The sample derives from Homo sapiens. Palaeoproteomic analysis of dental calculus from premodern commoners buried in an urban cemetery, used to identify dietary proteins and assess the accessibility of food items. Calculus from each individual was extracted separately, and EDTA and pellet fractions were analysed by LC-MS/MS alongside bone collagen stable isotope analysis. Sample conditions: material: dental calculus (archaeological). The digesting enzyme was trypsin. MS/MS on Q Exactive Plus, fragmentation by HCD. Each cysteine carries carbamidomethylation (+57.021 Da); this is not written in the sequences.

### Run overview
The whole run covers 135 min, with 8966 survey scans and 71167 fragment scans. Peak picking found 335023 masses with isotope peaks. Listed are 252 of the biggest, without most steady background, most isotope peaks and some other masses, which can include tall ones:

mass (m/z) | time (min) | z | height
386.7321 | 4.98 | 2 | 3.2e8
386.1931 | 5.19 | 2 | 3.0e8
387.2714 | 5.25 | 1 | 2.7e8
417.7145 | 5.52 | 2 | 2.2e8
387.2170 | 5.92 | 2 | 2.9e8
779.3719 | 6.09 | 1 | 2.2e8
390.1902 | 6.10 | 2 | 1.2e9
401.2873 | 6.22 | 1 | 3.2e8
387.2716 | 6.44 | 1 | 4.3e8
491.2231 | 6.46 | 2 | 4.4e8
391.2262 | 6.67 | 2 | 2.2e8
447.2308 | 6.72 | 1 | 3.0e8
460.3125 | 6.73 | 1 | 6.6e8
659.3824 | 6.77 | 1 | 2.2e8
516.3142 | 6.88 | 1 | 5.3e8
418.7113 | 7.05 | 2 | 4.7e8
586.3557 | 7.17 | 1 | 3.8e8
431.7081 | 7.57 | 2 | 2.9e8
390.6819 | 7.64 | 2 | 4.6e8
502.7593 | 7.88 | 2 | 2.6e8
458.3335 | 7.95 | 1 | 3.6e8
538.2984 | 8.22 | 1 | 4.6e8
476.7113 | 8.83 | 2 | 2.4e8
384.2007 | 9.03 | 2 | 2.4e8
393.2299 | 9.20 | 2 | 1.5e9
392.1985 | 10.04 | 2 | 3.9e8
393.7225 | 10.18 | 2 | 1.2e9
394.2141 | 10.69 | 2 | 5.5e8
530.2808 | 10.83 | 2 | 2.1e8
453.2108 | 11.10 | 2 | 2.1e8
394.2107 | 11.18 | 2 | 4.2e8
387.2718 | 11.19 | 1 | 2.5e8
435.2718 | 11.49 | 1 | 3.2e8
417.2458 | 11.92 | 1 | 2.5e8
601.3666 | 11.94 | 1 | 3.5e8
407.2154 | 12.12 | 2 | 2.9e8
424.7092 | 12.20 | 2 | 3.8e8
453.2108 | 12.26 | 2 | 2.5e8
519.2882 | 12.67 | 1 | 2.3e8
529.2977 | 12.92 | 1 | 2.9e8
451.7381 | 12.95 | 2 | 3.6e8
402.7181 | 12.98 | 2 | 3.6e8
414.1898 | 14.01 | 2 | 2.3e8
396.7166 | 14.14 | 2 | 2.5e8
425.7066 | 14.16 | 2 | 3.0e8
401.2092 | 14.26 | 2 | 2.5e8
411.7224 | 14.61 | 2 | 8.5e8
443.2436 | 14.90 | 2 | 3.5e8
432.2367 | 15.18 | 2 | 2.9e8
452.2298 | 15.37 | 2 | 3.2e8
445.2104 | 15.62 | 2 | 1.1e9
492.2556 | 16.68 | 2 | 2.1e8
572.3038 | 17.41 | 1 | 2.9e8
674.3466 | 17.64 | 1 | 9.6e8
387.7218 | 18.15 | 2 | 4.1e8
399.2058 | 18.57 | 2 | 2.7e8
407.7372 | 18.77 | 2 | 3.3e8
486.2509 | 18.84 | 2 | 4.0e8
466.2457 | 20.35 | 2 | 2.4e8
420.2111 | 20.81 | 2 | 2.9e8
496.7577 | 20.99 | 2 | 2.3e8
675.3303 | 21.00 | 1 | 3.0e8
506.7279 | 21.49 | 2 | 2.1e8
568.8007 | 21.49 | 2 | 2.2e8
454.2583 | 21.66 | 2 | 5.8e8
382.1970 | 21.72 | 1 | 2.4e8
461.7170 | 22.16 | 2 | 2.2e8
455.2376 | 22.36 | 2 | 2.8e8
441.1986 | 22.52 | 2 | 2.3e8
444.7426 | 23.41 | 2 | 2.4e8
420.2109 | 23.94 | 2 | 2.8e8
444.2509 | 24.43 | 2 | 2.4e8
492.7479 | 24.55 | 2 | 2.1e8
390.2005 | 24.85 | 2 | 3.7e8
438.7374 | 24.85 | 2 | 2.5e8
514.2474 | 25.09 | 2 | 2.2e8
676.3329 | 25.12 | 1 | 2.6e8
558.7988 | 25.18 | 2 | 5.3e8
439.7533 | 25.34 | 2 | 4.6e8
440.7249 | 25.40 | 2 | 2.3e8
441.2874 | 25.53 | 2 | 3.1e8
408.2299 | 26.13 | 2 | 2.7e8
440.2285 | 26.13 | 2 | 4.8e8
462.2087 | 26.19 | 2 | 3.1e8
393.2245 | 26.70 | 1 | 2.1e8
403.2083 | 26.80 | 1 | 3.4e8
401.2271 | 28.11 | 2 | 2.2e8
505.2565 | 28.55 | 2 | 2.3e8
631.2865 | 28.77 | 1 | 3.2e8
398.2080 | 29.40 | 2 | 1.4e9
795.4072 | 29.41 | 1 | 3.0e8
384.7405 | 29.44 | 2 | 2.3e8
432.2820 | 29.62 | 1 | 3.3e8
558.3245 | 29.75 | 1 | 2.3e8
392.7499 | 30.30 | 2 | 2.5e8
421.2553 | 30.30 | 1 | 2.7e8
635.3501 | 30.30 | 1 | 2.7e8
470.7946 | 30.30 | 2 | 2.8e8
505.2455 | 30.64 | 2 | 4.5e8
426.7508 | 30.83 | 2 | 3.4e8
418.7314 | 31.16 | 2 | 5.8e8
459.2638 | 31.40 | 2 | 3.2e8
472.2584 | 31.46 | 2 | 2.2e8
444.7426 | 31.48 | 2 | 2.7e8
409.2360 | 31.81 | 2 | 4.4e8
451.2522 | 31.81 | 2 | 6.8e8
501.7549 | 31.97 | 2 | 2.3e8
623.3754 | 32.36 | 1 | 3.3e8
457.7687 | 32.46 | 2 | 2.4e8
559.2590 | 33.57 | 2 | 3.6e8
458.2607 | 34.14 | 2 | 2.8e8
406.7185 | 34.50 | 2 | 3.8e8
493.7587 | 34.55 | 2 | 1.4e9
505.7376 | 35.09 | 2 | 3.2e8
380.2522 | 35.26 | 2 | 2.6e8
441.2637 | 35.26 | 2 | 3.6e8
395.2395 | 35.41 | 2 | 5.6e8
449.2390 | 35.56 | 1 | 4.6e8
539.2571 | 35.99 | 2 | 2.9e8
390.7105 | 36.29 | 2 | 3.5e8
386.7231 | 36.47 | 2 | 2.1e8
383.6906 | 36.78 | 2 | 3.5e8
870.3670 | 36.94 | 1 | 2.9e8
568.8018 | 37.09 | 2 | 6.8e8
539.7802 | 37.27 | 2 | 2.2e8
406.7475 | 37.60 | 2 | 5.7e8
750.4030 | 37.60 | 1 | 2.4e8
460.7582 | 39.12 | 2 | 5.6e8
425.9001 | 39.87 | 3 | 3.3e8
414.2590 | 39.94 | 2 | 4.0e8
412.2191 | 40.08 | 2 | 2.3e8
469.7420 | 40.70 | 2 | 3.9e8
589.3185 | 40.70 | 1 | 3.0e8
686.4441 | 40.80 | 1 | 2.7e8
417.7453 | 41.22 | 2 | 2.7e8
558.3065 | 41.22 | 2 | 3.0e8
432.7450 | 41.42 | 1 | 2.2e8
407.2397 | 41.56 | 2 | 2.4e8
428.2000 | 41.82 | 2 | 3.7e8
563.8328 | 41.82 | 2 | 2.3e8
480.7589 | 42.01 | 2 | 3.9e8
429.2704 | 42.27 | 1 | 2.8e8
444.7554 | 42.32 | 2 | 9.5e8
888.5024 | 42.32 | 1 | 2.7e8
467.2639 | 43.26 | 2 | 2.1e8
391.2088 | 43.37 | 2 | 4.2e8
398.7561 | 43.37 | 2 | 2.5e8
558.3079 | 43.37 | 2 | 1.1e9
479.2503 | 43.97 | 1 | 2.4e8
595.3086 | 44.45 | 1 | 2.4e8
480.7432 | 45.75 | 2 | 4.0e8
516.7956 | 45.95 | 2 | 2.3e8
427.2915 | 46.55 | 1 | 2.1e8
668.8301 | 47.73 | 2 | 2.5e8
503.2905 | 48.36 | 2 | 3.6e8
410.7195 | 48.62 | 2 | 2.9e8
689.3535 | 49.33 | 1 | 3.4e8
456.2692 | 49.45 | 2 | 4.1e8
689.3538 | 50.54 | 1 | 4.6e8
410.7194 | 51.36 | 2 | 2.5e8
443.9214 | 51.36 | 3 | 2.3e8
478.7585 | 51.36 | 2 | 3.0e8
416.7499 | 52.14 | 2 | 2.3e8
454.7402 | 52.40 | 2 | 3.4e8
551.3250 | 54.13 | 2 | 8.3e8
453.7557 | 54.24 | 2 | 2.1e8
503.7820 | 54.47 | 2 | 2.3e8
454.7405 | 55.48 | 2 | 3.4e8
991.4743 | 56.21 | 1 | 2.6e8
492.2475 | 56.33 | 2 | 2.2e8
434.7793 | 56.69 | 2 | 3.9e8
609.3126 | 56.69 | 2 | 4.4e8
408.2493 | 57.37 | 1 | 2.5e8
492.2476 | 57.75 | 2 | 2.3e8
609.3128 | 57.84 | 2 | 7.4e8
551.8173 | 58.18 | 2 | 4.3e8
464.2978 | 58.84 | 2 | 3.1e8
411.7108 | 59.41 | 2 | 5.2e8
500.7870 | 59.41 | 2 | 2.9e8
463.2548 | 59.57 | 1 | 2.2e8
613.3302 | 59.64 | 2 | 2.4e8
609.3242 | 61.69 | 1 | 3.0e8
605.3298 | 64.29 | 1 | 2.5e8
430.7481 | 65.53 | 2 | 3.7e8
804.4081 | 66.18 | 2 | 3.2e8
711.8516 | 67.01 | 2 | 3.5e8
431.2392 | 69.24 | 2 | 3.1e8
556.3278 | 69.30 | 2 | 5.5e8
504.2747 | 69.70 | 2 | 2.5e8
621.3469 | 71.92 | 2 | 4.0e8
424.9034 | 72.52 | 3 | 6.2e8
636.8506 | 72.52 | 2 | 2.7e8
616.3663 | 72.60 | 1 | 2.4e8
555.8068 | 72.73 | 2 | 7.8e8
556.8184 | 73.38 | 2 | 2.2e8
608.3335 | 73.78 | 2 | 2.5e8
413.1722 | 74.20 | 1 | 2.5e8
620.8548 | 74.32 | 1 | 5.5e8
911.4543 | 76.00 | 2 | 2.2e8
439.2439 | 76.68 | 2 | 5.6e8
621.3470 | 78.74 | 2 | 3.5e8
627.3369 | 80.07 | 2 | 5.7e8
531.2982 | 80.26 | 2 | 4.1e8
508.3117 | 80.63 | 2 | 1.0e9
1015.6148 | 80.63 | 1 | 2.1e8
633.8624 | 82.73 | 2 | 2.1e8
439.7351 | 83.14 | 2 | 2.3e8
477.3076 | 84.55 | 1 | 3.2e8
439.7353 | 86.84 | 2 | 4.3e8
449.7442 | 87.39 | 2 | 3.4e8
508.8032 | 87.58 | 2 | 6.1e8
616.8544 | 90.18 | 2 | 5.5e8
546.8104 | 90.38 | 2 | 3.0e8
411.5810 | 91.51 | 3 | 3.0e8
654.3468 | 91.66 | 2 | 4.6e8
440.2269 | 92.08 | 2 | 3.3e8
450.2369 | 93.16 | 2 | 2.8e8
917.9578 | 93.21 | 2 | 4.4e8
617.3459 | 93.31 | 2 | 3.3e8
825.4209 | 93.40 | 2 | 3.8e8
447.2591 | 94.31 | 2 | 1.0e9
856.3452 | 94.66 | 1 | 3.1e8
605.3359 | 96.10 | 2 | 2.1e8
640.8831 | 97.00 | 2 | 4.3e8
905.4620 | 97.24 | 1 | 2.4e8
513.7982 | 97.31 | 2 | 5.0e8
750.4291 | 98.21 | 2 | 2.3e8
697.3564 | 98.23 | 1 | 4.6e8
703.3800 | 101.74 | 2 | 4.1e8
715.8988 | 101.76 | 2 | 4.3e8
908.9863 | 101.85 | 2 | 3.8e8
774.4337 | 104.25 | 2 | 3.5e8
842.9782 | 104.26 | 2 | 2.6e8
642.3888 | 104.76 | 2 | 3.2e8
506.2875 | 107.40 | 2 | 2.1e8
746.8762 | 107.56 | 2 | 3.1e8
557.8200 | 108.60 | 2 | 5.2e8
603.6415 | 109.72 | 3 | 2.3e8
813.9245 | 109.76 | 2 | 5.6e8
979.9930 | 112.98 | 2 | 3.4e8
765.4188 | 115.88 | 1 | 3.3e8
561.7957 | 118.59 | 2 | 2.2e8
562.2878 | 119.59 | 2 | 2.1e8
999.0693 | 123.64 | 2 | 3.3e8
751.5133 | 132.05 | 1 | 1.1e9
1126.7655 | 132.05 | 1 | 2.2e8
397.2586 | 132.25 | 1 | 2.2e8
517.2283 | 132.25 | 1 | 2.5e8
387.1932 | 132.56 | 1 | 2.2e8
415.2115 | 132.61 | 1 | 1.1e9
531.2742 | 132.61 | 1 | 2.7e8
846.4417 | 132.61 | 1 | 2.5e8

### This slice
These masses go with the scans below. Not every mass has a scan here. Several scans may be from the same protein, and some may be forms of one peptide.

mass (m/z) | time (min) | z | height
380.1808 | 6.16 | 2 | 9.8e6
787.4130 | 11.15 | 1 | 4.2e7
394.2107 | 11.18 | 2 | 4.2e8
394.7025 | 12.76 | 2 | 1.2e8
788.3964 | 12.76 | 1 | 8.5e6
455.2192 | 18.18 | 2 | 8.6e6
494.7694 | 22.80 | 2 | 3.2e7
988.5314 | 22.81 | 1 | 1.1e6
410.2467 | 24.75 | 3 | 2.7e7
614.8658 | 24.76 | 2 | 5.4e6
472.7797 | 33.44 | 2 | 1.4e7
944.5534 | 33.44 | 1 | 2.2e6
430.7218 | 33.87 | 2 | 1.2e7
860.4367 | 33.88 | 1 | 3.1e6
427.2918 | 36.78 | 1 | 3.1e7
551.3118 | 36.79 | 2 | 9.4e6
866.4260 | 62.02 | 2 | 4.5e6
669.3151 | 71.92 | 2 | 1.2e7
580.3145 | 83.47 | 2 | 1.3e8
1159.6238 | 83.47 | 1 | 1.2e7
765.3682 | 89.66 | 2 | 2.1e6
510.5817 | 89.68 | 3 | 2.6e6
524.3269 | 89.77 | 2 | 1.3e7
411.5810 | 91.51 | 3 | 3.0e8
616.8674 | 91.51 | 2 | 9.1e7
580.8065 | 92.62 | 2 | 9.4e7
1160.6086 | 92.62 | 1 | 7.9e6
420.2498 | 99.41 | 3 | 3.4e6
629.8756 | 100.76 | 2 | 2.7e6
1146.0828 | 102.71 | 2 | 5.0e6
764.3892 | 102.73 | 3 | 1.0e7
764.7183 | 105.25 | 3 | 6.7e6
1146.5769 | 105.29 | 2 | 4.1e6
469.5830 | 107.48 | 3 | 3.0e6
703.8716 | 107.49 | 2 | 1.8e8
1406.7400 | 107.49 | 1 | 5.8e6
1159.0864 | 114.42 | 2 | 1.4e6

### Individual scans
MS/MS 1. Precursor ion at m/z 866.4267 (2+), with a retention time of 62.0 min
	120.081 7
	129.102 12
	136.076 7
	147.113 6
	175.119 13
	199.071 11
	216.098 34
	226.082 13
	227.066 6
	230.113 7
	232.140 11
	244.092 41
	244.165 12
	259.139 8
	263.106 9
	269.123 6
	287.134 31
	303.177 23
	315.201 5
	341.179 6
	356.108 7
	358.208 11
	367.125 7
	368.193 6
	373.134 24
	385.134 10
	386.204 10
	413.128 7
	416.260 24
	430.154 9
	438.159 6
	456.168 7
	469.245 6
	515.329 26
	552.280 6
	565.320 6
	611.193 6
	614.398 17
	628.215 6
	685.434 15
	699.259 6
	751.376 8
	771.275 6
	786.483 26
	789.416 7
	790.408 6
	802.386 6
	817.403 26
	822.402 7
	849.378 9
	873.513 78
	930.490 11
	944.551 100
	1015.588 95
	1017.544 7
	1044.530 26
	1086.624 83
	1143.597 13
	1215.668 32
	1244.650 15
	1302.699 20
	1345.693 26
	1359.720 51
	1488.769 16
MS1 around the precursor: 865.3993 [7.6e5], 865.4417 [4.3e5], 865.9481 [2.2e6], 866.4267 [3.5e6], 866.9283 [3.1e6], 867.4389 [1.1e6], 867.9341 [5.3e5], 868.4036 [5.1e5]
Ion assignments:
175.119	y1 +R
232.140	y2 +G
303.177	y3 +A
416.260	y4 +I
515.329	y5 +V
614.398	y6 +V
685.434	y7 +A
786.483	y8 +T
873.513	y9 +S
944.551	y10 +A
1015.588	y11 +A
1086.624	y12 +A
1215.668	y13 +E
1302.699	y14 +S
1359.720	y15 +G
1488.769	y16 +E
244.092	b2 +NE
373.134	b3 +E
430.154	b4 +G
226.082	b2-H2O
227.066	b2-NH3
356.108	b3-NH3
413.128	b4-NH3
628.215	b6-H2O
699.259	b7-H2O
771.275	b8-NH3
216.098	a2
230.113	internal AAS
Hits: {"NEEGSEAAASTAVVIAGR": "99%"}

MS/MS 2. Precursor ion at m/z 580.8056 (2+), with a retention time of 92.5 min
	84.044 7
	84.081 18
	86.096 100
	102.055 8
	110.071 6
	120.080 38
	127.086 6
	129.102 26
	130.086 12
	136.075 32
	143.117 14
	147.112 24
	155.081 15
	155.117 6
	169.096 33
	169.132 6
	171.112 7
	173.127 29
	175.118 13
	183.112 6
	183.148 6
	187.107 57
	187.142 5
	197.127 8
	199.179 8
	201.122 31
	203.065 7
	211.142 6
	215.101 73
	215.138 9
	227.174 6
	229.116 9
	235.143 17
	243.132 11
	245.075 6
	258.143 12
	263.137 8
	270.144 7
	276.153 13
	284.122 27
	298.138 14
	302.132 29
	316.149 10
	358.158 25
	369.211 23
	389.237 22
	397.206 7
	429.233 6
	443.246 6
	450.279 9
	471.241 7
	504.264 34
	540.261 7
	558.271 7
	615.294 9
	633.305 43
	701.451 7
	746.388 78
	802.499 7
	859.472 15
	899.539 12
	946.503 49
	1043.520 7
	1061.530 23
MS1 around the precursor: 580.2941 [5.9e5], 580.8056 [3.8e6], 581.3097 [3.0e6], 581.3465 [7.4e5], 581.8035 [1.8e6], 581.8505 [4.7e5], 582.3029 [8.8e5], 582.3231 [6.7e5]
Ion assignments:
147.112	y1 +K
276.153	y2 +E
389.237	y3 +L
504.264	y4 +N[Deamidated]
633.305	y5 +E
746.388	y6 +L
859.472	y7 +L
946.503	y8 +S
1061.530	y9 +D
215.101	b2 +VD
302.132	b3 +S
129.102	y1-H2O
130.086	y1-NH3
258.143	y2-H2O
615.294	y5-H2O
1043.520	y9-H2O
284.122	b3-H2O
397.206	b4-H2O
187.107	a2
173.127	internal SL-CO
183.112	internal SL-H2O
199.179	internal LL-CO
201.122	internal SL
203.065	internal DS
215.138	internal LE-CO
227.174	internal LL
229.116	internal N[Deamidated]L
243.132	internal LE
245.075	internal EN[Deamidated]
298.138	internal DSL-H2O
316.149	internal DSL
358.158	internal LEN[Deamidated]
429.233	internal DSLL
443.246	internal SLLE
471.241	internal LLEN[Deamidated]
84.044	immonium E-H2O
84.081	immonium K-NH3
86.096	immonium L/I
102.055	immonium E
Hits: {"VDSLLEN[Deamidated]LEK": "99%"}

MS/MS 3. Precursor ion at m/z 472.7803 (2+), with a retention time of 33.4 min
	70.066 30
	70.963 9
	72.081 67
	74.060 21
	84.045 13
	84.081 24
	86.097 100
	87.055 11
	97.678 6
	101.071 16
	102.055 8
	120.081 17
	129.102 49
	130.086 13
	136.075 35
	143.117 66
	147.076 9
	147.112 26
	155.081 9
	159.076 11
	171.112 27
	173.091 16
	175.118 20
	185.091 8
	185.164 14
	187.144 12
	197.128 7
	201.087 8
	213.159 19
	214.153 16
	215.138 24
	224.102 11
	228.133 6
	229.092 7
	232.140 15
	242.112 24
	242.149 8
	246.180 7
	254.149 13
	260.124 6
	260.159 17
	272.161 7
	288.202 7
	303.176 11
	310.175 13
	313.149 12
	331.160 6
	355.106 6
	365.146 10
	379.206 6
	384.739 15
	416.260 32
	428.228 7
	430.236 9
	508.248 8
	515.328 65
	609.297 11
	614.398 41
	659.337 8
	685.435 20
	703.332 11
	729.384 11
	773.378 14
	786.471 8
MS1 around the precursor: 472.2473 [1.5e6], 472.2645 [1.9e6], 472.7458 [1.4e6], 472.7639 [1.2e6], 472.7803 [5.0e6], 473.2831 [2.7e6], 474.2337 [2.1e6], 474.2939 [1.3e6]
Against scan 1, the neutral mass is about 787.29 Da lighter. Shared peaks include scan 1's y1, y2, y3, y4, y5, y6 and y7.
Ion assignments:
175.118	y1 +R
232.140	y2 +G
303.176	y3 +A
416.260	y4 +I
515.328	y5 +V
614.398	y6 +V
685.435	y7 +A
159.076	b2 +AS
260.124	b3 +T
331.160	b4 +A
384.739	y8-H2O 2+
242.112	b3-H2O
313.149	b4-H2O
242.149	internal IAG
254.149	internal TAV-H2O
272.161	internal TAV
72.081	immonium V
74.060	immonium T
86.097	immonium L/I
Hits: {"ASTAVVIAGR": "99%"}

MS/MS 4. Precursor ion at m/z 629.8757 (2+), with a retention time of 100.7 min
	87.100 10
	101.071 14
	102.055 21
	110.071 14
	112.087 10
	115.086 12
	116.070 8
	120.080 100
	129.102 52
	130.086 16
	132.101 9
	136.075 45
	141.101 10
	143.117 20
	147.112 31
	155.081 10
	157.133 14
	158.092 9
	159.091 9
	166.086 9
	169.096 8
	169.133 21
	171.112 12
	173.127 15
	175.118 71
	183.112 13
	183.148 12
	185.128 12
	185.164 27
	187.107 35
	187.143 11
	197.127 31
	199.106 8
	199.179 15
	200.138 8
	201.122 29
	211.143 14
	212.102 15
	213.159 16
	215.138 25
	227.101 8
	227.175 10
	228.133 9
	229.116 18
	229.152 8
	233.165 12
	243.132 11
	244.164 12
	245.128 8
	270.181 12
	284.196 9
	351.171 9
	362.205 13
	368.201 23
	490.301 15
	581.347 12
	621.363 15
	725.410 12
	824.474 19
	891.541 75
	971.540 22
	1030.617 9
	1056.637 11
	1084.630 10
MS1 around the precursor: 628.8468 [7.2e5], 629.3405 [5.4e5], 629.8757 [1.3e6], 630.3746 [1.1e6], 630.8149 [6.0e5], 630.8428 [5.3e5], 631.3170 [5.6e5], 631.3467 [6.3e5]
Ion assignments:
175.118	y1 +R
891.541	y7
581.347	y9 2+ +NR
212.102	b2 +[Delta:H(2)C(2)]-AN
368.201	b3 +R
725.410	b6 +PFL
824.474	b7 +V
971.540	b8 +F
1084.630	b9 +I
158.092	y1-NH3
1030.617	y8-NH3
351.171	b3-NH3
1056.637	a9
621.363	p-NH3 2+
112.087	immonium R-NH3
120.080	immonium F
Hits: {"[Delta:H(2)C(2)]-ANRPFLVFIR": "80%"}

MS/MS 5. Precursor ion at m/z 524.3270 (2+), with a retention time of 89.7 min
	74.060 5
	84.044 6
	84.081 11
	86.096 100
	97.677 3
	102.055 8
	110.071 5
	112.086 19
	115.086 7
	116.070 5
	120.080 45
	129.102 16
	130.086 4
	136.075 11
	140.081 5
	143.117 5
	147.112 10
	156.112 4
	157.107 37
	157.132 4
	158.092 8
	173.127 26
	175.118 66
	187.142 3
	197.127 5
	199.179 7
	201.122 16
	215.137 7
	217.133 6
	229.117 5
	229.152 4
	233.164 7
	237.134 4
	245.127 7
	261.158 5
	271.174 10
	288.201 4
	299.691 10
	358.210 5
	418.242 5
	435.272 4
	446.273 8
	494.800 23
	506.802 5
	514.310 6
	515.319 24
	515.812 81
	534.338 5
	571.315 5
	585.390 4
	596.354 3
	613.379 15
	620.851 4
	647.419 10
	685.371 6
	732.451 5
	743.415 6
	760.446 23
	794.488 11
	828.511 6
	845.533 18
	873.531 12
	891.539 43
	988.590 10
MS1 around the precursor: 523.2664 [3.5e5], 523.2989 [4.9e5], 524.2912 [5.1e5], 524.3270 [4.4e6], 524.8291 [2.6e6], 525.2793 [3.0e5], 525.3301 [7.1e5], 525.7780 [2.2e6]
Ion assignments:
175.118	y1 +R
288.201	y2 +I
435.272	y3 +F
534.338	y4 +V
647.419	y5 +L
794.488	y6 +F
891.539	y7 +P
446.273	y7 2+
514.310	b4
613.379	b5 +V
760.446	b6 +F
873.531	b7 +I
157.107	y1-H2O
158.092	y1-NH3
271.174	y2-NH3
418.242	y3-NH3
237.134	b2-NH3
596.354	b5-NH3
743.415	b6-NH3
732.451	a6
845.533	a7
515.319	p-H2O 2+
515.812	p-NH3 2+
217.133	internal PF-CO
233.164	internal FL-CO
245.127	internal PF
261.158	internal FL
358.210	internal PFL
86.096	immonium L/I
112.086	immonium R-NH3
120.080	immonium F
Hits: {"RPFLVFIR": "99%"}

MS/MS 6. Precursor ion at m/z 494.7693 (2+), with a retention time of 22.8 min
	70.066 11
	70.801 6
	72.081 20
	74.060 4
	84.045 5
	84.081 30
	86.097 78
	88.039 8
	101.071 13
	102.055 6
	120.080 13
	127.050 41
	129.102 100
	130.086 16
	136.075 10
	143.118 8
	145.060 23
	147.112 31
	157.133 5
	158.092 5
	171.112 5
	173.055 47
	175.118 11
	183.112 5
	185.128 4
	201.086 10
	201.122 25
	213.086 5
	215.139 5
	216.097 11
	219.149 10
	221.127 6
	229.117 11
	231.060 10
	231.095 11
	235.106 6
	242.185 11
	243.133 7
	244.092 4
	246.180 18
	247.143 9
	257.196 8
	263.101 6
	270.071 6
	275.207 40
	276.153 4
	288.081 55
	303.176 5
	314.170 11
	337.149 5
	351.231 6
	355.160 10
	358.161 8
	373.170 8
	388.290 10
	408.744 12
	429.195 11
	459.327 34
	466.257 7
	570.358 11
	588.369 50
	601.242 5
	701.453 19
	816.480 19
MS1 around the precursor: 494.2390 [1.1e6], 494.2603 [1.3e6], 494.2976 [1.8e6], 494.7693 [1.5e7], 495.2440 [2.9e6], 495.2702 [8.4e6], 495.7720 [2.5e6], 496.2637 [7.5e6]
Ion assignments:
147.112	y1 +K
275.207	y2 +K
388.290	y3 +I
459.327	y4 +A
588.369	y5 +Q[Deamidated]
701.453	y6 +L
351.231	y6 2+
816.480	y7 +D
408.744	y7 2+
466.257	y8 2+ +D
173.055	b2 +GD
288.081	b3 +D
601.242	b6 +LQ[Deamidated]A
129.102	y1-H2O
130.086	y1-NH3
257.196	y2-H2O
270.071	b3-H2O
145.060	a2
157.133	internal AI-CO
185.128	internal AI
201.086	internal Q[Deamidated]A
201.122	internal DL-CO
215.139	internal LQ[Deamidated]-CO
229.117	internal DL
231.060	internal DD
242.185	internal IK
243.133	internal LQ[Deamidated]
314.170	internal LQ[Deamidated]A
358.161	internal DLQ[Deamidated]
429.195	internal DLQ[Deamidated]A
84.081	immonium K-NH3
86.097	immonium L/I
88.039	immonium D
Hits: {"GDDLQ[Deamidated]AIKK": "99%"}

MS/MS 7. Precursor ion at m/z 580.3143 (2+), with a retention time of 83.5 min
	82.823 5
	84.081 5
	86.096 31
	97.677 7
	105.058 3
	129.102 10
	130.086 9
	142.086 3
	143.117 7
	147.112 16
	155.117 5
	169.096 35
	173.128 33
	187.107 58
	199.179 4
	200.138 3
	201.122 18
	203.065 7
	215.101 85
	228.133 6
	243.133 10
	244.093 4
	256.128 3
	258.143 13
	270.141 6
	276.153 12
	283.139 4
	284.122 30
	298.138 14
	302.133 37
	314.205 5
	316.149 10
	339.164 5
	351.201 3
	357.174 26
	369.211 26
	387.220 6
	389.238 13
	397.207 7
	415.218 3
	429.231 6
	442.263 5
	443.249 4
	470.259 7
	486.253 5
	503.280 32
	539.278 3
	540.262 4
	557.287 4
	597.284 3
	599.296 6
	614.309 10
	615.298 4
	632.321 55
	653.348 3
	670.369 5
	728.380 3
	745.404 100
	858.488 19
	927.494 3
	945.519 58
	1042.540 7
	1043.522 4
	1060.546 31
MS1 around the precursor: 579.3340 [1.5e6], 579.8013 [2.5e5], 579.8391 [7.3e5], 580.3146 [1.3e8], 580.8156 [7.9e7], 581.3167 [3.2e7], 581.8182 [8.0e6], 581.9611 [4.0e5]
Compared with scan 2, this peptide measures about 0.98 Da lighter. Recurring here: scan 2's b2, b3, y1, y2 and y3. Moved by the same mass: scan 2's y4 to 503.280, y5 to 632.321, y6 to 745.404, y7 to 858.488, y8 to 945.519.
Ion assignments:
147.112	y1 +K
276.153	y2 +E
389.238	y3 +L
503.280	y4 +N
632.321	y5 +E
745.404	y6 +L
858.488	y7 +L
945.519	y8 +S
1060.546	y9 +D
215.101	b2 +VD
302.133	b3 +S
415.218	b4 +L
129.102	y1-H2O
130.086	y1-NH3
258.143	y2-H2O
486.253	y4-NH3
614.309	y5-H2O
615.298	y5-NH3
728.380	y6-NH3
1042.540	y9-H2O
1043.522	y9-NH3
284.122	b3-H2O
397.207	b4-H2O
187.107	a2
387.220	a4
173.128	internal SL-CO
200.138	internal NL-CO
201.122	internal SL
203.065	internal DS
228.133	internal NL
243.133	internal LE
244.093	internal EN
298.138	internal DSL-H2O
314.205	internal SLL
316.149	internal DSL
339.164	internal LEN-H2O
357.174	internal LEN
429.231	internal DSLL
443.249	internal SLLE
470.259	internal LLEN
84.081	immonium K-NH3
86.096	immonium L/I
Hits: {"VDSLLENLEK": "99%"}

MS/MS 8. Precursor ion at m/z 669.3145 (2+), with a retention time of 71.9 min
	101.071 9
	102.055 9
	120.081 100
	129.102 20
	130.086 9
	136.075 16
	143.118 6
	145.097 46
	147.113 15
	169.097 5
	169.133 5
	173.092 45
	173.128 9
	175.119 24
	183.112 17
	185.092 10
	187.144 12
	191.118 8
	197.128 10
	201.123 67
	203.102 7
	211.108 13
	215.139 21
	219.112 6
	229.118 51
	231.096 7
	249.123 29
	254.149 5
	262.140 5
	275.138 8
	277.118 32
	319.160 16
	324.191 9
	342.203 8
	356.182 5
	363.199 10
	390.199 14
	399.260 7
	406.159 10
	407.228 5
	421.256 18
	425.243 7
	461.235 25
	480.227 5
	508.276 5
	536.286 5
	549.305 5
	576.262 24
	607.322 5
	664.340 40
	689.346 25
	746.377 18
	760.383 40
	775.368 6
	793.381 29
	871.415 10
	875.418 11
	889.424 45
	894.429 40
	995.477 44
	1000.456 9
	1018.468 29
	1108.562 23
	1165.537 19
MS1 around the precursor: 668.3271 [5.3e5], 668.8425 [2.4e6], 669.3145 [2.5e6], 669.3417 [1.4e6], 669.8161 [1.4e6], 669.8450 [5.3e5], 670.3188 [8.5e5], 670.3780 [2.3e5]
Ion assignments:
147.113	y1 +K
262.140	y2 +D
319.160	y3 +G
390.199	y4 +A
461.235	y5 +A
576.262	y6 +D
689.346	y7 +L
760.383	y8 +A
889.424	y9 +E
1018.468	y10 +Q[Deamidated]
1165.537	y11 +F
173.092	b2 +TA
129.102	y1-H2O
130.086	y1-NH3
871.415	y9-H2O
1000.456	y10-H2O
145.097	a2
406.159	internal FQ[Deamidated]E
102.055	immonium E
120.081	immonium F
Hits: {"TAFQ[Deamidated]EALDAAGDK": "99%"}

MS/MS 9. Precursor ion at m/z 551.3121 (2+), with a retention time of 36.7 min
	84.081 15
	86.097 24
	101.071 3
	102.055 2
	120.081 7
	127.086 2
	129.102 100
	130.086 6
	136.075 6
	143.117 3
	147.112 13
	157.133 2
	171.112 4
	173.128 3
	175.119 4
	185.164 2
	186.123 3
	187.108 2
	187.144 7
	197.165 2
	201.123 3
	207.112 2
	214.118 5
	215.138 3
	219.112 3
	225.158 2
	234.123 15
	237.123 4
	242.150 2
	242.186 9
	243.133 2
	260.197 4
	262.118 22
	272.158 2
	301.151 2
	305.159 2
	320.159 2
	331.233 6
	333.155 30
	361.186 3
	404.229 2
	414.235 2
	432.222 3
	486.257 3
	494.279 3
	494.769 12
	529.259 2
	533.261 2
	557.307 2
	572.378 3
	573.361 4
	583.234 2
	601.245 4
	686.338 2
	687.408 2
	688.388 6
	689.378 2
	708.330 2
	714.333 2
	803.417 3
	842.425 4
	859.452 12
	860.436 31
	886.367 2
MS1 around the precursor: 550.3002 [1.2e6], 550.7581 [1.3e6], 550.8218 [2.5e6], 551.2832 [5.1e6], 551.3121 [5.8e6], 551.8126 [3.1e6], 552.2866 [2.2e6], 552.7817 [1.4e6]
Ion assignments:
147.112	y1 +K
260.197	y2 +I
331.233	y3 +A
573.361	y5 +LQ[Deamidated]
688.388	y6 +D
803.417	y7 +D
860.436	y8 +G
494.769	y9 2+ +K
242.186	b2 +LK
414.235	b4 +GD
529.259	b5 +D
842.425	b8 +LQ[Deamidated]A
129.102	y1-H2O
130.086	y1-NH3
486.257	y9-NH3 2+
225.158	b2-NH3
301.151	internal KGD
84.081	immonium K-NH3
86.097	immonium L/I
Hits: {"LKGDDLQ[Deamidated]AIK": "98%"}

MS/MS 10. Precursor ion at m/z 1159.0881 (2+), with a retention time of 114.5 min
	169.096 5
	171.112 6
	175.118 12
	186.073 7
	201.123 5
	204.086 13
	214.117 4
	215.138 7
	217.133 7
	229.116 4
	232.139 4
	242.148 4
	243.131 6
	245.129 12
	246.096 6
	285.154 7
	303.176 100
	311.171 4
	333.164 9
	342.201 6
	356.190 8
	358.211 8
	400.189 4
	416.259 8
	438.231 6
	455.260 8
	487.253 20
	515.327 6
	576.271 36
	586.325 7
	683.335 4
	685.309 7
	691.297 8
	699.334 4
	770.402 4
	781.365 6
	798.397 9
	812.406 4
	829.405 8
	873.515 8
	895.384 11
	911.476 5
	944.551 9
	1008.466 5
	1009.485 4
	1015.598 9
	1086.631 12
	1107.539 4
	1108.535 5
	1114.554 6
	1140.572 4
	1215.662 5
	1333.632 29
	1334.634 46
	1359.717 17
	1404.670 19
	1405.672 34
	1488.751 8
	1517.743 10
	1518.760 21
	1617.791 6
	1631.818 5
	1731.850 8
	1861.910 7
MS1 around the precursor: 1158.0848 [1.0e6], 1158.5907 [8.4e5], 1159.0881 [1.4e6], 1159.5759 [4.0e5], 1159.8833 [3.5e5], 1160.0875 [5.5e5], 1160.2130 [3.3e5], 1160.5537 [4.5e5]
Relative to scan 1, this peptide measures about 585.32 Da heavier. The peaks in common include scan 1's y5, y9, y10, y11, y12, y13, y15 and y16. Shifted by that mass: that scan's b2 to 829.405 (b7 here).
Ion assignments:
175.118	y1 +R
232.139	y2 +G
303.176	y3 +A
416.259	y4 +I
515.327	y5 +V
873.515	y9
944.551	y10 +A
1015.598	y11 +A
1086.631	y12 +A
1215.662	y13 +E
1359.717	y15 +GS
1488.751	y16 +E
1617.791	y17 +E
1731.850	y18 +N
245.129	b2 +[Delta:H(2)C(2)]-AF
358.211	b3 +L
487.253	b4 +E
586.325	b5 +V
829.405	b7 +NE
683.335	b6-NH3
217.133	a2
171.112	internal AV
201.123	internal EV-CO
214.117	internal VN
215.138	internal LE-CO
229.116	internal EV
242.148	internal IAG
243.131	internal LE
342.201	internal LEV
Hits: {"[Delta:H(2)C(2)]-AFLEVNEEGSEAAASTAVVIAGR": "75%"}

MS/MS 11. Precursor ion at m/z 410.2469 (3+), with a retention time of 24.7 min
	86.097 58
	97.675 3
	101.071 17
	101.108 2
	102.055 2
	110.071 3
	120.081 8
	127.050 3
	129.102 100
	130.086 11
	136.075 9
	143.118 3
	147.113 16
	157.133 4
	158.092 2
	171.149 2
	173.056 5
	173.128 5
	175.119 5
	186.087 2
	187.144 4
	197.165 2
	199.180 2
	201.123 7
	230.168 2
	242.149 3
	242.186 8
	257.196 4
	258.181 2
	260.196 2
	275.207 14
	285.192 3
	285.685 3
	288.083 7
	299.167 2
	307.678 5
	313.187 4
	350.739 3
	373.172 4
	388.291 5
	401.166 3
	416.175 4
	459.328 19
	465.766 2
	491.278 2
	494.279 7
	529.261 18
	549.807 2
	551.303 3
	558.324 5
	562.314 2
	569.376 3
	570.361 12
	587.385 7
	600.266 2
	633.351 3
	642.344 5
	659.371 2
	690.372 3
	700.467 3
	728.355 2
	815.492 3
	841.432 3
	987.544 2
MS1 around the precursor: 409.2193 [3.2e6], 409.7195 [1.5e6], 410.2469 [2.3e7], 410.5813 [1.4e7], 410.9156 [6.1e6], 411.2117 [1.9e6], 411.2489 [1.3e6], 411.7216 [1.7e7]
Relative to scan 9, this peptide measures about 127.11 Da heavier. Shared peaks include scan 9's b2, b5 and y1. Moved by the same mass, divided by the ion's charge: scan 9's y5 to 700.467 (y6 here), y6 to 815.492 (y7 here), y8 to 987.544 (y9 here), y9 2+ to 558.324 (y10 2+ here).
Ion assignments:
147.113	y1 +K
275.207	y2 +K
388.291	y3 +I
459.328	y4 +A
230.168	y4 2+
587.385	y5 +Q
700.467	y6 +L
350.739	y6 2+
815.492	y7 +D
465.766	y8 2+ +D
987.544	y9 +G
494.279	y9 2+
558.324	y10 2+ +K
242.186	b2 +LK
529.261	b5 +GDD
642.344	b6 +L
841.432	b8 +QA
129.102	y1-H2O
130.086	y1-NH3
257.196	y2-H2O
258.181	y2-NH3
570.361	y5-NH3
285.685	y5-NH3 2+
549.807	y10-NH3 2+
173.056	internal GD
242.149	internal LQ
288.083	internal GDD
313.187	internal LQA
401.166	internal GDDL
416.175	internal KGDD
86.097	immonium L/I
101.071	immonium Q
101.108	immonium K
Hits: {"LKGDDLQAIKK": "99%"}

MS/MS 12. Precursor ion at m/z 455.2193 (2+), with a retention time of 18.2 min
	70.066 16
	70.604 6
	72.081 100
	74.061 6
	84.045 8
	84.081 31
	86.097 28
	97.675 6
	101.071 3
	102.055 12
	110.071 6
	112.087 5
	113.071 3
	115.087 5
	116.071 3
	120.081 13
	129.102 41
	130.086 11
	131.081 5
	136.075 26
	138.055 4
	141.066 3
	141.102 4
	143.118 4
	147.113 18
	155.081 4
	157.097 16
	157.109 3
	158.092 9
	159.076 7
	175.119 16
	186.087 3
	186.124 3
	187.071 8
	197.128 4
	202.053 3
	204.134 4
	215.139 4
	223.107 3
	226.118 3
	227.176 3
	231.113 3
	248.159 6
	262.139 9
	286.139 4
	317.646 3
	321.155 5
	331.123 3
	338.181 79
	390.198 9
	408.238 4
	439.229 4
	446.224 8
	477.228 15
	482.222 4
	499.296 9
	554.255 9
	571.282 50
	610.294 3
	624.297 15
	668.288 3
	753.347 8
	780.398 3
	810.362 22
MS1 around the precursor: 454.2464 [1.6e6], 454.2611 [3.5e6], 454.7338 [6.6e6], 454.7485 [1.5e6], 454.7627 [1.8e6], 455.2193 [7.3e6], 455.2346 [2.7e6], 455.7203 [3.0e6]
Ion assignments:
147.113	y1 +K
262.139	y2 +N[Deamidated]
390.198	y4 +GA
477.228	y5 +S
624.297	y6 +F
753.347	y7 +E
810.362	y8 +G
157.097	b2 +VG
286.139	b3 +E
130.086	y1-NH3
129.102	a2
331.123	internal SGAN[Deamidated]
72.081	immonium V
84.045	immonium E-H2O
84.081	immonium K-NH3
102.055	immonium E
120.081	immonium F
Hits: {"VGEFSGAN[Deamidated]K": "99%"}

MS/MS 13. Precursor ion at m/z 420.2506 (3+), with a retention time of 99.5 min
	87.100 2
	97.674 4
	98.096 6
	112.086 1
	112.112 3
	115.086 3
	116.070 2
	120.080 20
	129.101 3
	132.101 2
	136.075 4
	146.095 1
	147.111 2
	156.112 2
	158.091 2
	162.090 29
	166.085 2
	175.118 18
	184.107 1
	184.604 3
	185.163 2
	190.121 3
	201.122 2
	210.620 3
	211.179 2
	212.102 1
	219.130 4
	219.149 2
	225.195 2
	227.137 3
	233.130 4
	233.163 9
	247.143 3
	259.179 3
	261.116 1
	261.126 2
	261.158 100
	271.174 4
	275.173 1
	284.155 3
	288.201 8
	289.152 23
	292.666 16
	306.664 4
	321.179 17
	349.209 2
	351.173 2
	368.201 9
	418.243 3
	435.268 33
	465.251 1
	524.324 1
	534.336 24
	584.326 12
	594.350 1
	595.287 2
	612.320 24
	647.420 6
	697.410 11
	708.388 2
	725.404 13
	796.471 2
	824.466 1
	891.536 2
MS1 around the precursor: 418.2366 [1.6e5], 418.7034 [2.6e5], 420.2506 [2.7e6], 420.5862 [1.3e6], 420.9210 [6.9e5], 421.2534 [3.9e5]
Compared with scan 5, this peptide measures about 211.09 Da heavier. Shared peaks include that scan's y1, y2, y3, y4, y5 and y7. Moved by the same mass: scan 5's b4 to 725.404 (b6 here), b5 to 824.466 (b7 here).
Ion assignments:
175.118	y1 +R
288.201	y2 +I
435.268	y3 +F
534.336	y4 +V
647.420	y5 +L
891.536	y7 +PF
524.324	y8 2+ +R
212.102	b2 +[Delta:H(2)C(2)]-AN
368.201	b3 +R
184.604	b3 2+
465.251	b4 +P
233.130	b4 2+
612.320	b5 +F
306.664	b5 2+
725.404	b6 +L
824.466	b7 +V
158.091	y1-NH3
271.174	y2-NH3
418.243	y3-NH3
351.173	b3-NH3
184.107	a2
584.326	a5
697.410	a6
796.471	a7
112.086	immonium R-NH3
120.080	immonium F
Hits: {"[Delta:H(2)C(2)]-ANRPFLVFIR": "85%"}

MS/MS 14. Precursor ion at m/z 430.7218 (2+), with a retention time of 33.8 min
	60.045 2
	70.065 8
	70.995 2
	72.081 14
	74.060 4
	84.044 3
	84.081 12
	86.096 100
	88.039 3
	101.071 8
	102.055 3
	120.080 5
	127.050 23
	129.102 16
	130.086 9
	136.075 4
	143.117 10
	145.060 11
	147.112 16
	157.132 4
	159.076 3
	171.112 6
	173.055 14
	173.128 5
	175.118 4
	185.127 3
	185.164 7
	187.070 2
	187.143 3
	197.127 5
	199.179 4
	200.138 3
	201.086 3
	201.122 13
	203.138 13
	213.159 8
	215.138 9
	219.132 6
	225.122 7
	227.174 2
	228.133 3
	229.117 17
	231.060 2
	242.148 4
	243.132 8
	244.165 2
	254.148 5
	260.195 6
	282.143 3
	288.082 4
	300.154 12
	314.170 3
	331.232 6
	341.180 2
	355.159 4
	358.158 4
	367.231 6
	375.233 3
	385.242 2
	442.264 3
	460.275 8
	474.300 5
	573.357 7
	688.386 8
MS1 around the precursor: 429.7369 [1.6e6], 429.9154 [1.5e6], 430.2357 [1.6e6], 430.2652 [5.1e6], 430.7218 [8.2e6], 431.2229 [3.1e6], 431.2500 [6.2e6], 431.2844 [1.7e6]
Compared with scan 6, the neutral mass is about 128.10 Da lighter. Shared peaks include scan 6's b2, b3 and y1. Moved by the same mass: that scan's y3 to 260.195 (y2 here), y4 to 331.232 (y3 here), y5 to 460.275 (y4 here), y6 to 573.357 (y5 here), y7 to 688.386 (y6 here).
Ion assignments:
147.112	y1 +K
260.195	y2 +I
331.232	y3 +A
460.275	y4 +Q[Deamidated]
573.357	y5 +L
688.386	y6 +D
173.055	b2 +GD
288.082	b3 +D
129.102	y1-H2O
130.086	y1-NH3
442.264	y4-H2O
145.060	a2
314.170	internal LQ[Deamidated]A
358.158	internal DLQ[Deamidated]
84.081	immonium K-NH3
86.096	immonium L/I
88.039	immonium D
Hits: {"GDDLQ[Deamidated]AIK": "99%"}

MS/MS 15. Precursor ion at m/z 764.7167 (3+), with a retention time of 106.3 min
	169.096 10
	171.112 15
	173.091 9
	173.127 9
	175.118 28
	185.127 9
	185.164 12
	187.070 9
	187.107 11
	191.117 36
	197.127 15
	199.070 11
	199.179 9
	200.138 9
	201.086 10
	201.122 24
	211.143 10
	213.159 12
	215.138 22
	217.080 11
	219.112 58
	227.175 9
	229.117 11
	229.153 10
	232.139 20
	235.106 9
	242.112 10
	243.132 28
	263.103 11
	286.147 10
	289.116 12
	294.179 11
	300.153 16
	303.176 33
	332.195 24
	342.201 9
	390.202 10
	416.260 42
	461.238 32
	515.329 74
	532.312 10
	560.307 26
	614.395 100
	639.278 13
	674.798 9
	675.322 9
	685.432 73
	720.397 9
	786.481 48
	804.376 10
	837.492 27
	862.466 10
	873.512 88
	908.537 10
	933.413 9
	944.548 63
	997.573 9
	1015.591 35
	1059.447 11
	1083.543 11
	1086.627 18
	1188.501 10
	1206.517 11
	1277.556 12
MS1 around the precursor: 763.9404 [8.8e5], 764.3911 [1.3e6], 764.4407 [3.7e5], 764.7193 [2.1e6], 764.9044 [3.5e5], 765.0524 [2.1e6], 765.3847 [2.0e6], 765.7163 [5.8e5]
Relative to scan 1, this peptide measures about 560.29 Da heavier. The peaks in common include that scan's y5, y6, y7, y8, y9, y10, y11 and y12. Moved by the same mass: that scan's b2 to 804.376 (b7 here), b3 to 933.413 (b8 here).
Ion assignments:
175.118	y1 +R
232.139	y2 +G
303.176	y3 +A
416.260	y4 +I
515.329	y5 +V
614.395	y6 +V
685.432	y7 +A
786.481	y8 +T
873.512	y9 +S
944.548	y10 +A
1015.591	y11 +A
1086.627	y12 +A
219.112	b2 +AF
332.195	b3 +L
461.238	b4 +E
560.307	b5 +V
804.376	b7 +N[Deamidated]E
933.413	b8 +E
1206.517	b11 +GSE
1277.556	b12 +A
286.147	y3-NH3
997.573	y11-H2O
1059.447	b10-H2O
1188.501	b11-H2O
191.117	a2
532.312	a5
171.112	internal AV
173.091	internal TA
185.127	internal IA
185.164	internal VI-CO
187.070	internal EG
199.070	internal SE-H2O
201.086	internal EA
201.122	internal EV-CO
213.159	internal VI
215.138	internal LE-CO
217.080	internal SE
229.117	internal EV
243.132	internal LE
342.201	internal LEV
390.202	internal FLE
Hits: {"AFLEVN[Deamidated]EEGSEAAASTAVVIAGR": "98%"}

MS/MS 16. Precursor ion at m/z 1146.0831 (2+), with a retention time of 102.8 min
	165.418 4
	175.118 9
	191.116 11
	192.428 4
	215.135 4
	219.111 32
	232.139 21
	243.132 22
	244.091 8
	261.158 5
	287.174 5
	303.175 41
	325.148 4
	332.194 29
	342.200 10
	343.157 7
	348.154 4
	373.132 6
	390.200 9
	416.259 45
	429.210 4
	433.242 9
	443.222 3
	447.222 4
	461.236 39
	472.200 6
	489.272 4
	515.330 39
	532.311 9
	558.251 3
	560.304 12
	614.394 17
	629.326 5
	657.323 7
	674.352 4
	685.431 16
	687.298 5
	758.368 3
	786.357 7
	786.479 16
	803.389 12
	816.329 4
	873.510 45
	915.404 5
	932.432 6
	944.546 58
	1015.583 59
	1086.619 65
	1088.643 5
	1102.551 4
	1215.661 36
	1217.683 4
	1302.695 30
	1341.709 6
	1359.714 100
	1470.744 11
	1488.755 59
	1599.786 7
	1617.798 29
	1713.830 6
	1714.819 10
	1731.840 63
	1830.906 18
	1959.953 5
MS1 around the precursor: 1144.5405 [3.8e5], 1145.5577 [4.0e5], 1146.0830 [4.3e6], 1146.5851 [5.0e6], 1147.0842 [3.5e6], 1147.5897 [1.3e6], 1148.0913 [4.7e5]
Relative to scan 15, the neutral mass is about 0.98 Da lighter. The peaks in common include that scan's y5, y6, y7, y8, y9, y10, y11 and y12. Moved by the same mass: that scan's b7 to 803.389, b8 to 932.432.
Ion assignments:
175.118	y1 +R
232.139	y2 +G
303.175	y3 +A
416.259	y4 +I
515.330	y5 +V
614.394	y6 +V
685.431	y7 +A
786.479	y8 +T
873.510	y9 +S
944.546	y10 +A
1015.583	y11 +A
1086.619	y12 +A
1215.661	y13 +E
1302.695	y14 +S
1359.714	y15 +G
1488.755	y16 +E
1617.798	y17 +E
1731.840	y18 +N
1830.906	y19 +V
1959.953	y20 +E
219.111	b2 +AF
332.194	b3 +L
461.236	b4 +E
560.304	b5 +V
674.352	b6 +N
803.389	b7 +E
932.432	b8 +E
1341.709	y15-H2O
1470.744	y16-H2O
1599.786	y17-H2O
1713.830	y18-H2O
1714.819	y18-NH3
443.222	b4-H2O
657.323	b6-NH3
786.357	b7-NH3
915.404	b8-NH3
191.116	a2
433.242	a4
532.311	a5
243.132	internal LE
244.091	internal NE
261.158	internal FL
325.148	internal EVN-H2O
342.200	internal LEV
343.157	internal EVN
373.132	internal NEE
390.200	internal FLE
472.200	internal EVNE
489.272	internal FLEV
Hits: {"AFLEVNEEGSEAAASTAVVIAGR": "99%"}

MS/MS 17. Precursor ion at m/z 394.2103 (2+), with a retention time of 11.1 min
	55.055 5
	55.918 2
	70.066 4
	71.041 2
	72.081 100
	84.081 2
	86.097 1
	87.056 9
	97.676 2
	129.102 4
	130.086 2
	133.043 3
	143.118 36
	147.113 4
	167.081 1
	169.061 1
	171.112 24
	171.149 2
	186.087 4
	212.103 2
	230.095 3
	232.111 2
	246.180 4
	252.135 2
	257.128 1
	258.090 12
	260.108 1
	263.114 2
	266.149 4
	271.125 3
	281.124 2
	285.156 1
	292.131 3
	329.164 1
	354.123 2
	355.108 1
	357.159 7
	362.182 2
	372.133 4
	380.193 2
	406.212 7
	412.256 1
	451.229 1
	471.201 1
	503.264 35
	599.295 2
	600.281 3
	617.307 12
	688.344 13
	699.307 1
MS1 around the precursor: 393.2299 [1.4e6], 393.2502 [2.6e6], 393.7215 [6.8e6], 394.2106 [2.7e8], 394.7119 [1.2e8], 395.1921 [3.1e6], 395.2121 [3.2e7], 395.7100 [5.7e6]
Ion assignments:
147.113	y1 +K
246.180	y2 +V
406.212	y3 +C
503.264	y4 +P
252.135	y4 2+
617.307	y5 +N
688.344	y6 +A
171.112	b2 +VA
285.156	b3 +N
129.102	y1-H2O
130.086	y1-NH3
600.281	y5-NH3
143.118	a2
186.087	internal AN
212.103	internal NP
230.095	internal PC-CO
232.111	internal CV-CO
258.090	internal PC
260.108	internal CV
357.159	internal PCV
372.133	internal NPC
471.201	internal NPCV
70.066	immonium P
72.081	immonium V
84.081	immonium K-NH3
87.056	immonium N
133.043	immonium C(cam)
Hits: {"VANPCVK": "99%"}

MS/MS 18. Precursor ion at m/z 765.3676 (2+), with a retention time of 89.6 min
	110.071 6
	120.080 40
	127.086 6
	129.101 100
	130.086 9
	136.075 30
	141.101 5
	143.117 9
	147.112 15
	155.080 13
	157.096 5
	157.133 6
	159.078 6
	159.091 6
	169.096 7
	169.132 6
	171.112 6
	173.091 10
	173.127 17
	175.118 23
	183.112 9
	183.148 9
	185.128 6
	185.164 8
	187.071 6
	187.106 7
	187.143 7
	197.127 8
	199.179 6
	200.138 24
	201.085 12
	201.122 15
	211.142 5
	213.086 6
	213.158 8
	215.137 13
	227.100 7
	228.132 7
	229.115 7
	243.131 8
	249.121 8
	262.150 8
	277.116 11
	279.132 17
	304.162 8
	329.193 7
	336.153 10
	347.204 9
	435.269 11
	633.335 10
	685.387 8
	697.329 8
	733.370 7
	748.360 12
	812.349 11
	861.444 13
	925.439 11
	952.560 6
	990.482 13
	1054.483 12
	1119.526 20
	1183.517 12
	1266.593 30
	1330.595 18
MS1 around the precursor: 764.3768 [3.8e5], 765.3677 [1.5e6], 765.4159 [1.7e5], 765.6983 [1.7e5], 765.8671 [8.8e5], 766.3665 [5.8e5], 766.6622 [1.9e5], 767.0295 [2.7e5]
Ion assignments:
175.118	y1 +R
435.269	y3 +LF
697.329	y5 +M[Oxidation]D
812.349	y6 +N[Deamidated]
925.439	y7 +L
1054.483	y8 +E
1183.517	y9 +E
1330.595	y10 +F
200.138	b2 +AK
347.204	b3 +F
633.335	y5-CH4SO
748.360	y6-CH4SO
861.444	y7-CH4SO
990.482	y8-CH4SO
1119.526	y9-CH4SO
1266.593	y10-CH4SO
183.112	b2-NH3
329.193	b3-H2O
120.080	immonium F
Hits: {"AKFEELN[Deamidated]M[Oxidation]DLFR": "98%"}

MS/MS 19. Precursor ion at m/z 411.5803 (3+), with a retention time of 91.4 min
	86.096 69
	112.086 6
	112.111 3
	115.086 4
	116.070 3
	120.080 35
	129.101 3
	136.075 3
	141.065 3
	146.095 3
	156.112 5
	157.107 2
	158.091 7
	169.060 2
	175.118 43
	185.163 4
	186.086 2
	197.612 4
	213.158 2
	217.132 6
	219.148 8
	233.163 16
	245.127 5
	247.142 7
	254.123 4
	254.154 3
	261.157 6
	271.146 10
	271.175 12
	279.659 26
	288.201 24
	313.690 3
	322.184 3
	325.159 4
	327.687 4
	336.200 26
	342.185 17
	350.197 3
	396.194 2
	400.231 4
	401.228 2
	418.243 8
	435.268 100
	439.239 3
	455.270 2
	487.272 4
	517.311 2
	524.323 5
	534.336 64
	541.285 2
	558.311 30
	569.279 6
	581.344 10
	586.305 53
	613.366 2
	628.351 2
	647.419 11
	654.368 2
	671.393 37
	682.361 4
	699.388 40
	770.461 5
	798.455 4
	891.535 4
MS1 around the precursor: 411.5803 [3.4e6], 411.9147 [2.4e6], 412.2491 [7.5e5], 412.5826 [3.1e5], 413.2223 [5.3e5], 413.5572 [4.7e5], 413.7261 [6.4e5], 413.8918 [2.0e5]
Against scan 13, this peptide measures about 26.01 Da lighter. Shared peaks include scan 13's y1, y2, y3, y4, y5, y7 and y8 2+. Moved by the same mass: scan 13's b2 to 186.086, b3 to 342.185, b4 to 439.239, b5 to 586.305, b6 to 699.388.
Ion assignments:
175.118	y1 +R
288.201	y2 +I
435.268	y3 +F
534.336	y4 +V
647.419	y5 +L
891.535	y7 +PF
524.323	y8 2+ +R
581.344	y9 2+ +N
186.086	b2 +AN
342.185	b3 +R
439.239	b4 +P
586.305	b5 +F
699.388	b6 +L
350.197	b6 2+
798.455	b7 +V
157.107	y1-H2O
271.175	y2-NH3
418.243	y3-NH3
517.311	y4-NH3
169.060	b2-NH3
325.159	b3-NH3
569.279	b5-NH3
682.361	b6-NH3
158.091	a2
558.311	a5
671.393	a6
770.461	a7
185.163	internal LV-CO
213.158	internal LV
217.132	internal PF-CO
219.148	internal VF-CO
233.163	internal FL-CO
245.127	internal PF
247.142	internal VF
261.157	internal FL
401.228	internal RPF
86.096	immonium L/I
112.086	immonium R-NH3
120.080	immonium F
Hits: {"ANRPFLVFIR": "99%"}

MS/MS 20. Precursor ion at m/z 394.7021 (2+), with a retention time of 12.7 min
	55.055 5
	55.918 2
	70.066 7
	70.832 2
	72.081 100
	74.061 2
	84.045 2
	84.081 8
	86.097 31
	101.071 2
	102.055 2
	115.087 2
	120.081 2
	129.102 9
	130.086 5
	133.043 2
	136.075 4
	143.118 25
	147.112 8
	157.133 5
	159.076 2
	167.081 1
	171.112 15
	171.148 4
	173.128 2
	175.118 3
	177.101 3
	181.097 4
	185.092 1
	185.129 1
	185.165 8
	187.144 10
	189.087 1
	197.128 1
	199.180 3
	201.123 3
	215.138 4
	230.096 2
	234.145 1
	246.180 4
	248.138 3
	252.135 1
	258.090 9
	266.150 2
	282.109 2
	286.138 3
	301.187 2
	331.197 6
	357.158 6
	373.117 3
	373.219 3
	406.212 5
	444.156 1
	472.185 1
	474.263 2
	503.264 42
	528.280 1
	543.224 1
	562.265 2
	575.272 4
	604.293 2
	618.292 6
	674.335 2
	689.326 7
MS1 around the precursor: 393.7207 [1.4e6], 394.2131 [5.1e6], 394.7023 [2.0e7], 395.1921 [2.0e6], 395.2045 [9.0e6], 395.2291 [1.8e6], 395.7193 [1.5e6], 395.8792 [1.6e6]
Against scan 17, this peptide measures about 0.98 Da heavier. Shared peaks include scan 17's b2, y1, y2, y3, y4 and y4 2+. Shifted by that mass: that scan's b3 to 286.138, y5 to 618.292, y6 to 689.326.
Ion assignments:
147.112	y1 +K
246.180	y2 +V
406.212	y3 +C
503.264	y4 +P
252.135	y4 2+
618.292	y5 +N[Deamidated]
689.326	y6 +A
171.112	b2 +VA
286.138	b3 +N[Deamidated]
543.224	b5 +PC
129.102	y1-H2O
130.086	y1-NH3
143.118	a2
230.096	internal PC-CO
258.090	internal PC
357.158	internal PCV
373.117	internal N[Deamidated]PC
444.156	internal AN[Deamidated]PC
472.185	internal N[Deamidated]PCV
70.066	immonium P
72.081	immonium V
84.081	immonium K-NH3
133.043	immonium C(cam)
Hits: {"VAN[Deamidated]PCVK": "99%"}

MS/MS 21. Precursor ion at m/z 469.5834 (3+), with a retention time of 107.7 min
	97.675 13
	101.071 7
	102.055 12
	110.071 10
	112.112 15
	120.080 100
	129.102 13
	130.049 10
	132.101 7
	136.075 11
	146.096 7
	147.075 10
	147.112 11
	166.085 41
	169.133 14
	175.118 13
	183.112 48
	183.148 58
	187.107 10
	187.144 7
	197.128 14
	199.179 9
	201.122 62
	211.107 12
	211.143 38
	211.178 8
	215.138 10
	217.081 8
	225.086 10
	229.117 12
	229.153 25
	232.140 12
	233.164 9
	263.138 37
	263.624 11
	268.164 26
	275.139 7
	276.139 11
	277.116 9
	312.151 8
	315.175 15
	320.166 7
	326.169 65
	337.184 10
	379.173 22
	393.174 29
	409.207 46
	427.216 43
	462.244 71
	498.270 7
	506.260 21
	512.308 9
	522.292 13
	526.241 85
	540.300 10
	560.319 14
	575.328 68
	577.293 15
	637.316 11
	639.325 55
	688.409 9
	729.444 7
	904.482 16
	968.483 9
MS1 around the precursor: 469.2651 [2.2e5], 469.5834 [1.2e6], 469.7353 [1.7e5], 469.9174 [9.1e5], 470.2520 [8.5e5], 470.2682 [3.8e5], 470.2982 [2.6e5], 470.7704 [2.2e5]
Ion assignments:
175.118	y1 +R
232.140	y2 +G
379.173	y3 +M[Oxidation]
526.241	y4 +F
263.624	y4 2+
639.325	y5 +I
320.166	y5 2+
968.483	y8 +N[Deamidated]TI
229.117	b2 +EV
326.169	b3 +P
315.175	y3-CH4SO
462.244	y4-CH4SO
575.328	y5-CH4SO
688.409	y6-CH4SO
904.482	y8-CH4SO
211.107	b2-H2O
637.316	b6-H2O
102.055	a1
201.122	a2
427.216	internal PLN[Deamidated]T
540.300	internal PLN[Deamidated]TI
120.080	immonium F
Hits: {"EVPLN[Deamidated]TIIFM[Oxidation]GR": "95%"}

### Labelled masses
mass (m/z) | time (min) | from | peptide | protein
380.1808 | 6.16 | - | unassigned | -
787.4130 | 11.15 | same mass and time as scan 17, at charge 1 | VANPCVK | SERPINC1
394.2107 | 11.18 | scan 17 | VANPCVK | SERPINC1
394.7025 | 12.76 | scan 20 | VAN[Deamidated]PCVK | SERPINC1
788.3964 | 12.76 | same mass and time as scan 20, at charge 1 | VAN[Deamidated]PCVK | SERPINC1
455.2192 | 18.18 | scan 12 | VGEFSGAN[Deamidated]K | TXN
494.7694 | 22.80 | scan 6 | GDDLQ[Deamidated]AIKK | HNRNPC
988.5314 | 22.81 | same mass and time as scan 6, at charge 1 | GDDLQ[Deamidated]AIKK | HNRNPC
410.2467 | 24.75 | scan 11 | LKGDDLQAIKK | HNRNPC
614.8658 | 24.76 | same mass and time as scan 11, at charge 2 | LKGDDLQAIKK | HNRNPC
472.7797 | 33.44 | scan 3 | ASTAVVIAGR | SERPINC1
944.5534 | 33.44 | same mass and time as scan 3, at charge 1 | ASTAVVIAGR | SERPINC1
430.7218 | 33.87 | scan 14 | GDDLQ[Deamidated]AIK | HNRNPC (or a close relative)
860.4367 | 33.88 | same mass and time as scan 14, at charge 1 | GDDLQ[Deamidated]AIK | HNRNPC (or a close relative)
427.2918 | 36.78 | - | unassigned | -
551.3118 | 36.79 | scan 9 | LKGDDLQ[Deamidated]AIK | HNRNPC (or a close relative)
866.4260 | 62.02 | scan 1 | NEEGSEAAASTAVVIAGR | SERPINC1
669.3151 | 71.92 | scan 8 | TAFQ[Deamidated]EALDAAGDK | TXN
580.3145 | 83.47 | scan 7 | VDSLLENLEK | HNRNPC (or a close relative)
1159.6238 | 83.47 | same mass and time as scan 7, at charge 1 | VDSLLENLEK | HNRNPC (or a close relative)
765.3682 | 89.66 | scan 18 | AKFEELN[Deamidated]M[Oxidation]DLFR | HSPA5
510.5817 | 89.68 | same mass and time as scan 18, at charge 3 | AKFEELN[Deamidated]M[Oxidation]DLFR | HSPA5
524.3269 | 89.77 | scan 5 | RPFLVFIR | SERPINC1
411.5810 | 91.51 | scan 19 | ANRPFLVFIR | SERPINC1
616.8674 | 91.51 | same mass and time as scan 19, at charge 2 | ANRPFLVFIR | SERPINC1
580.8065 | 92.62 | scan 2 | VDSLLEN[Deamidated]LEK | HNRNPC (or a close relative)
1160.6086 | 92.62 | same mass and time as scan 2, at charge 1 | VDSLLEN[Deamidated]LEK | HNRNPC (or a close relative)
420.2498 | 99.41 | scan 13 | [Delta:H(2)C(2)]-ANRPFLVFIR | SERPINC1
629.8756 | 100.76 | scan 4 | [Delta:H(2)C(2)]-ANRPFLVFIR (uncertain) | SERPINC1, if the peptide is right
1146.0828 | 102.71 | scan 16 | AFLEVNEEGSEAAASTAVVIAGR | SERPINC1
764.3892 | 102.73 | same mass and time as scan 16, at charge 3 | AFLEVNEEGSEAAASTAVVIAGR | SERPINC1
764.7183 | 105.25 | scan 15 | AFLEVN[Deamidated]EEGSEAAASTAVVIAGR | SERPINC1
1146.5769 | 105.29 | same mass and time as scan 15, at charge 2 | AFLEVN[Deamidated]EEGSEAAASTAVVIAGR | SERPINC1
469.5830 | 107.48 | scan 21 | EVPLN[Deamidated]TIIFM[Oxidation]GR | SERPINC1
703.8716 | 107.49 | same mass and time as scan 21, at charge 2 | EVPLN[Deamidated]TIIFM[Oxidation]GR | SERPINC1
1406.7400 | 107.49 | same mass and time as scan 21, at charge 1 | EVPLN[Deamidated]TIIFM[Oxidation]GR | SERPINC1
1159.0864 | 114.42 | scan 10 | [Delta:H(2)C(2)]-AFLEVNEEGSEAAASTAVVIAGR (uncertain) | SERPINC1, if the peptide is right

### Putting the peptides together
- Scans 1, 3, 5, 13, 15, 16, 17, 19, 20 and 21: 7 peptides of Antithrombin-III (SERPINC1, P01008). These scans cover residues 403-425 and 436-464 of its 464 residues. Scans 4 and 10 may belong here too.
- Scans 2, 6, 7, 9, 11 and 14: 5 peptides of Heterogeneous nuclear ribonucleoproteins C1/C2 (HNRNPC, P07910). These scans cover residues 188-198 and 207-216 of its 306 residues. 3 of the peptides could also come from a close relative.
- Scans 8 and 12: 2 peptides of Thioredoxin (TXN, P10599). These scans cover residues 9-21 and 86-94 of its 105 residues.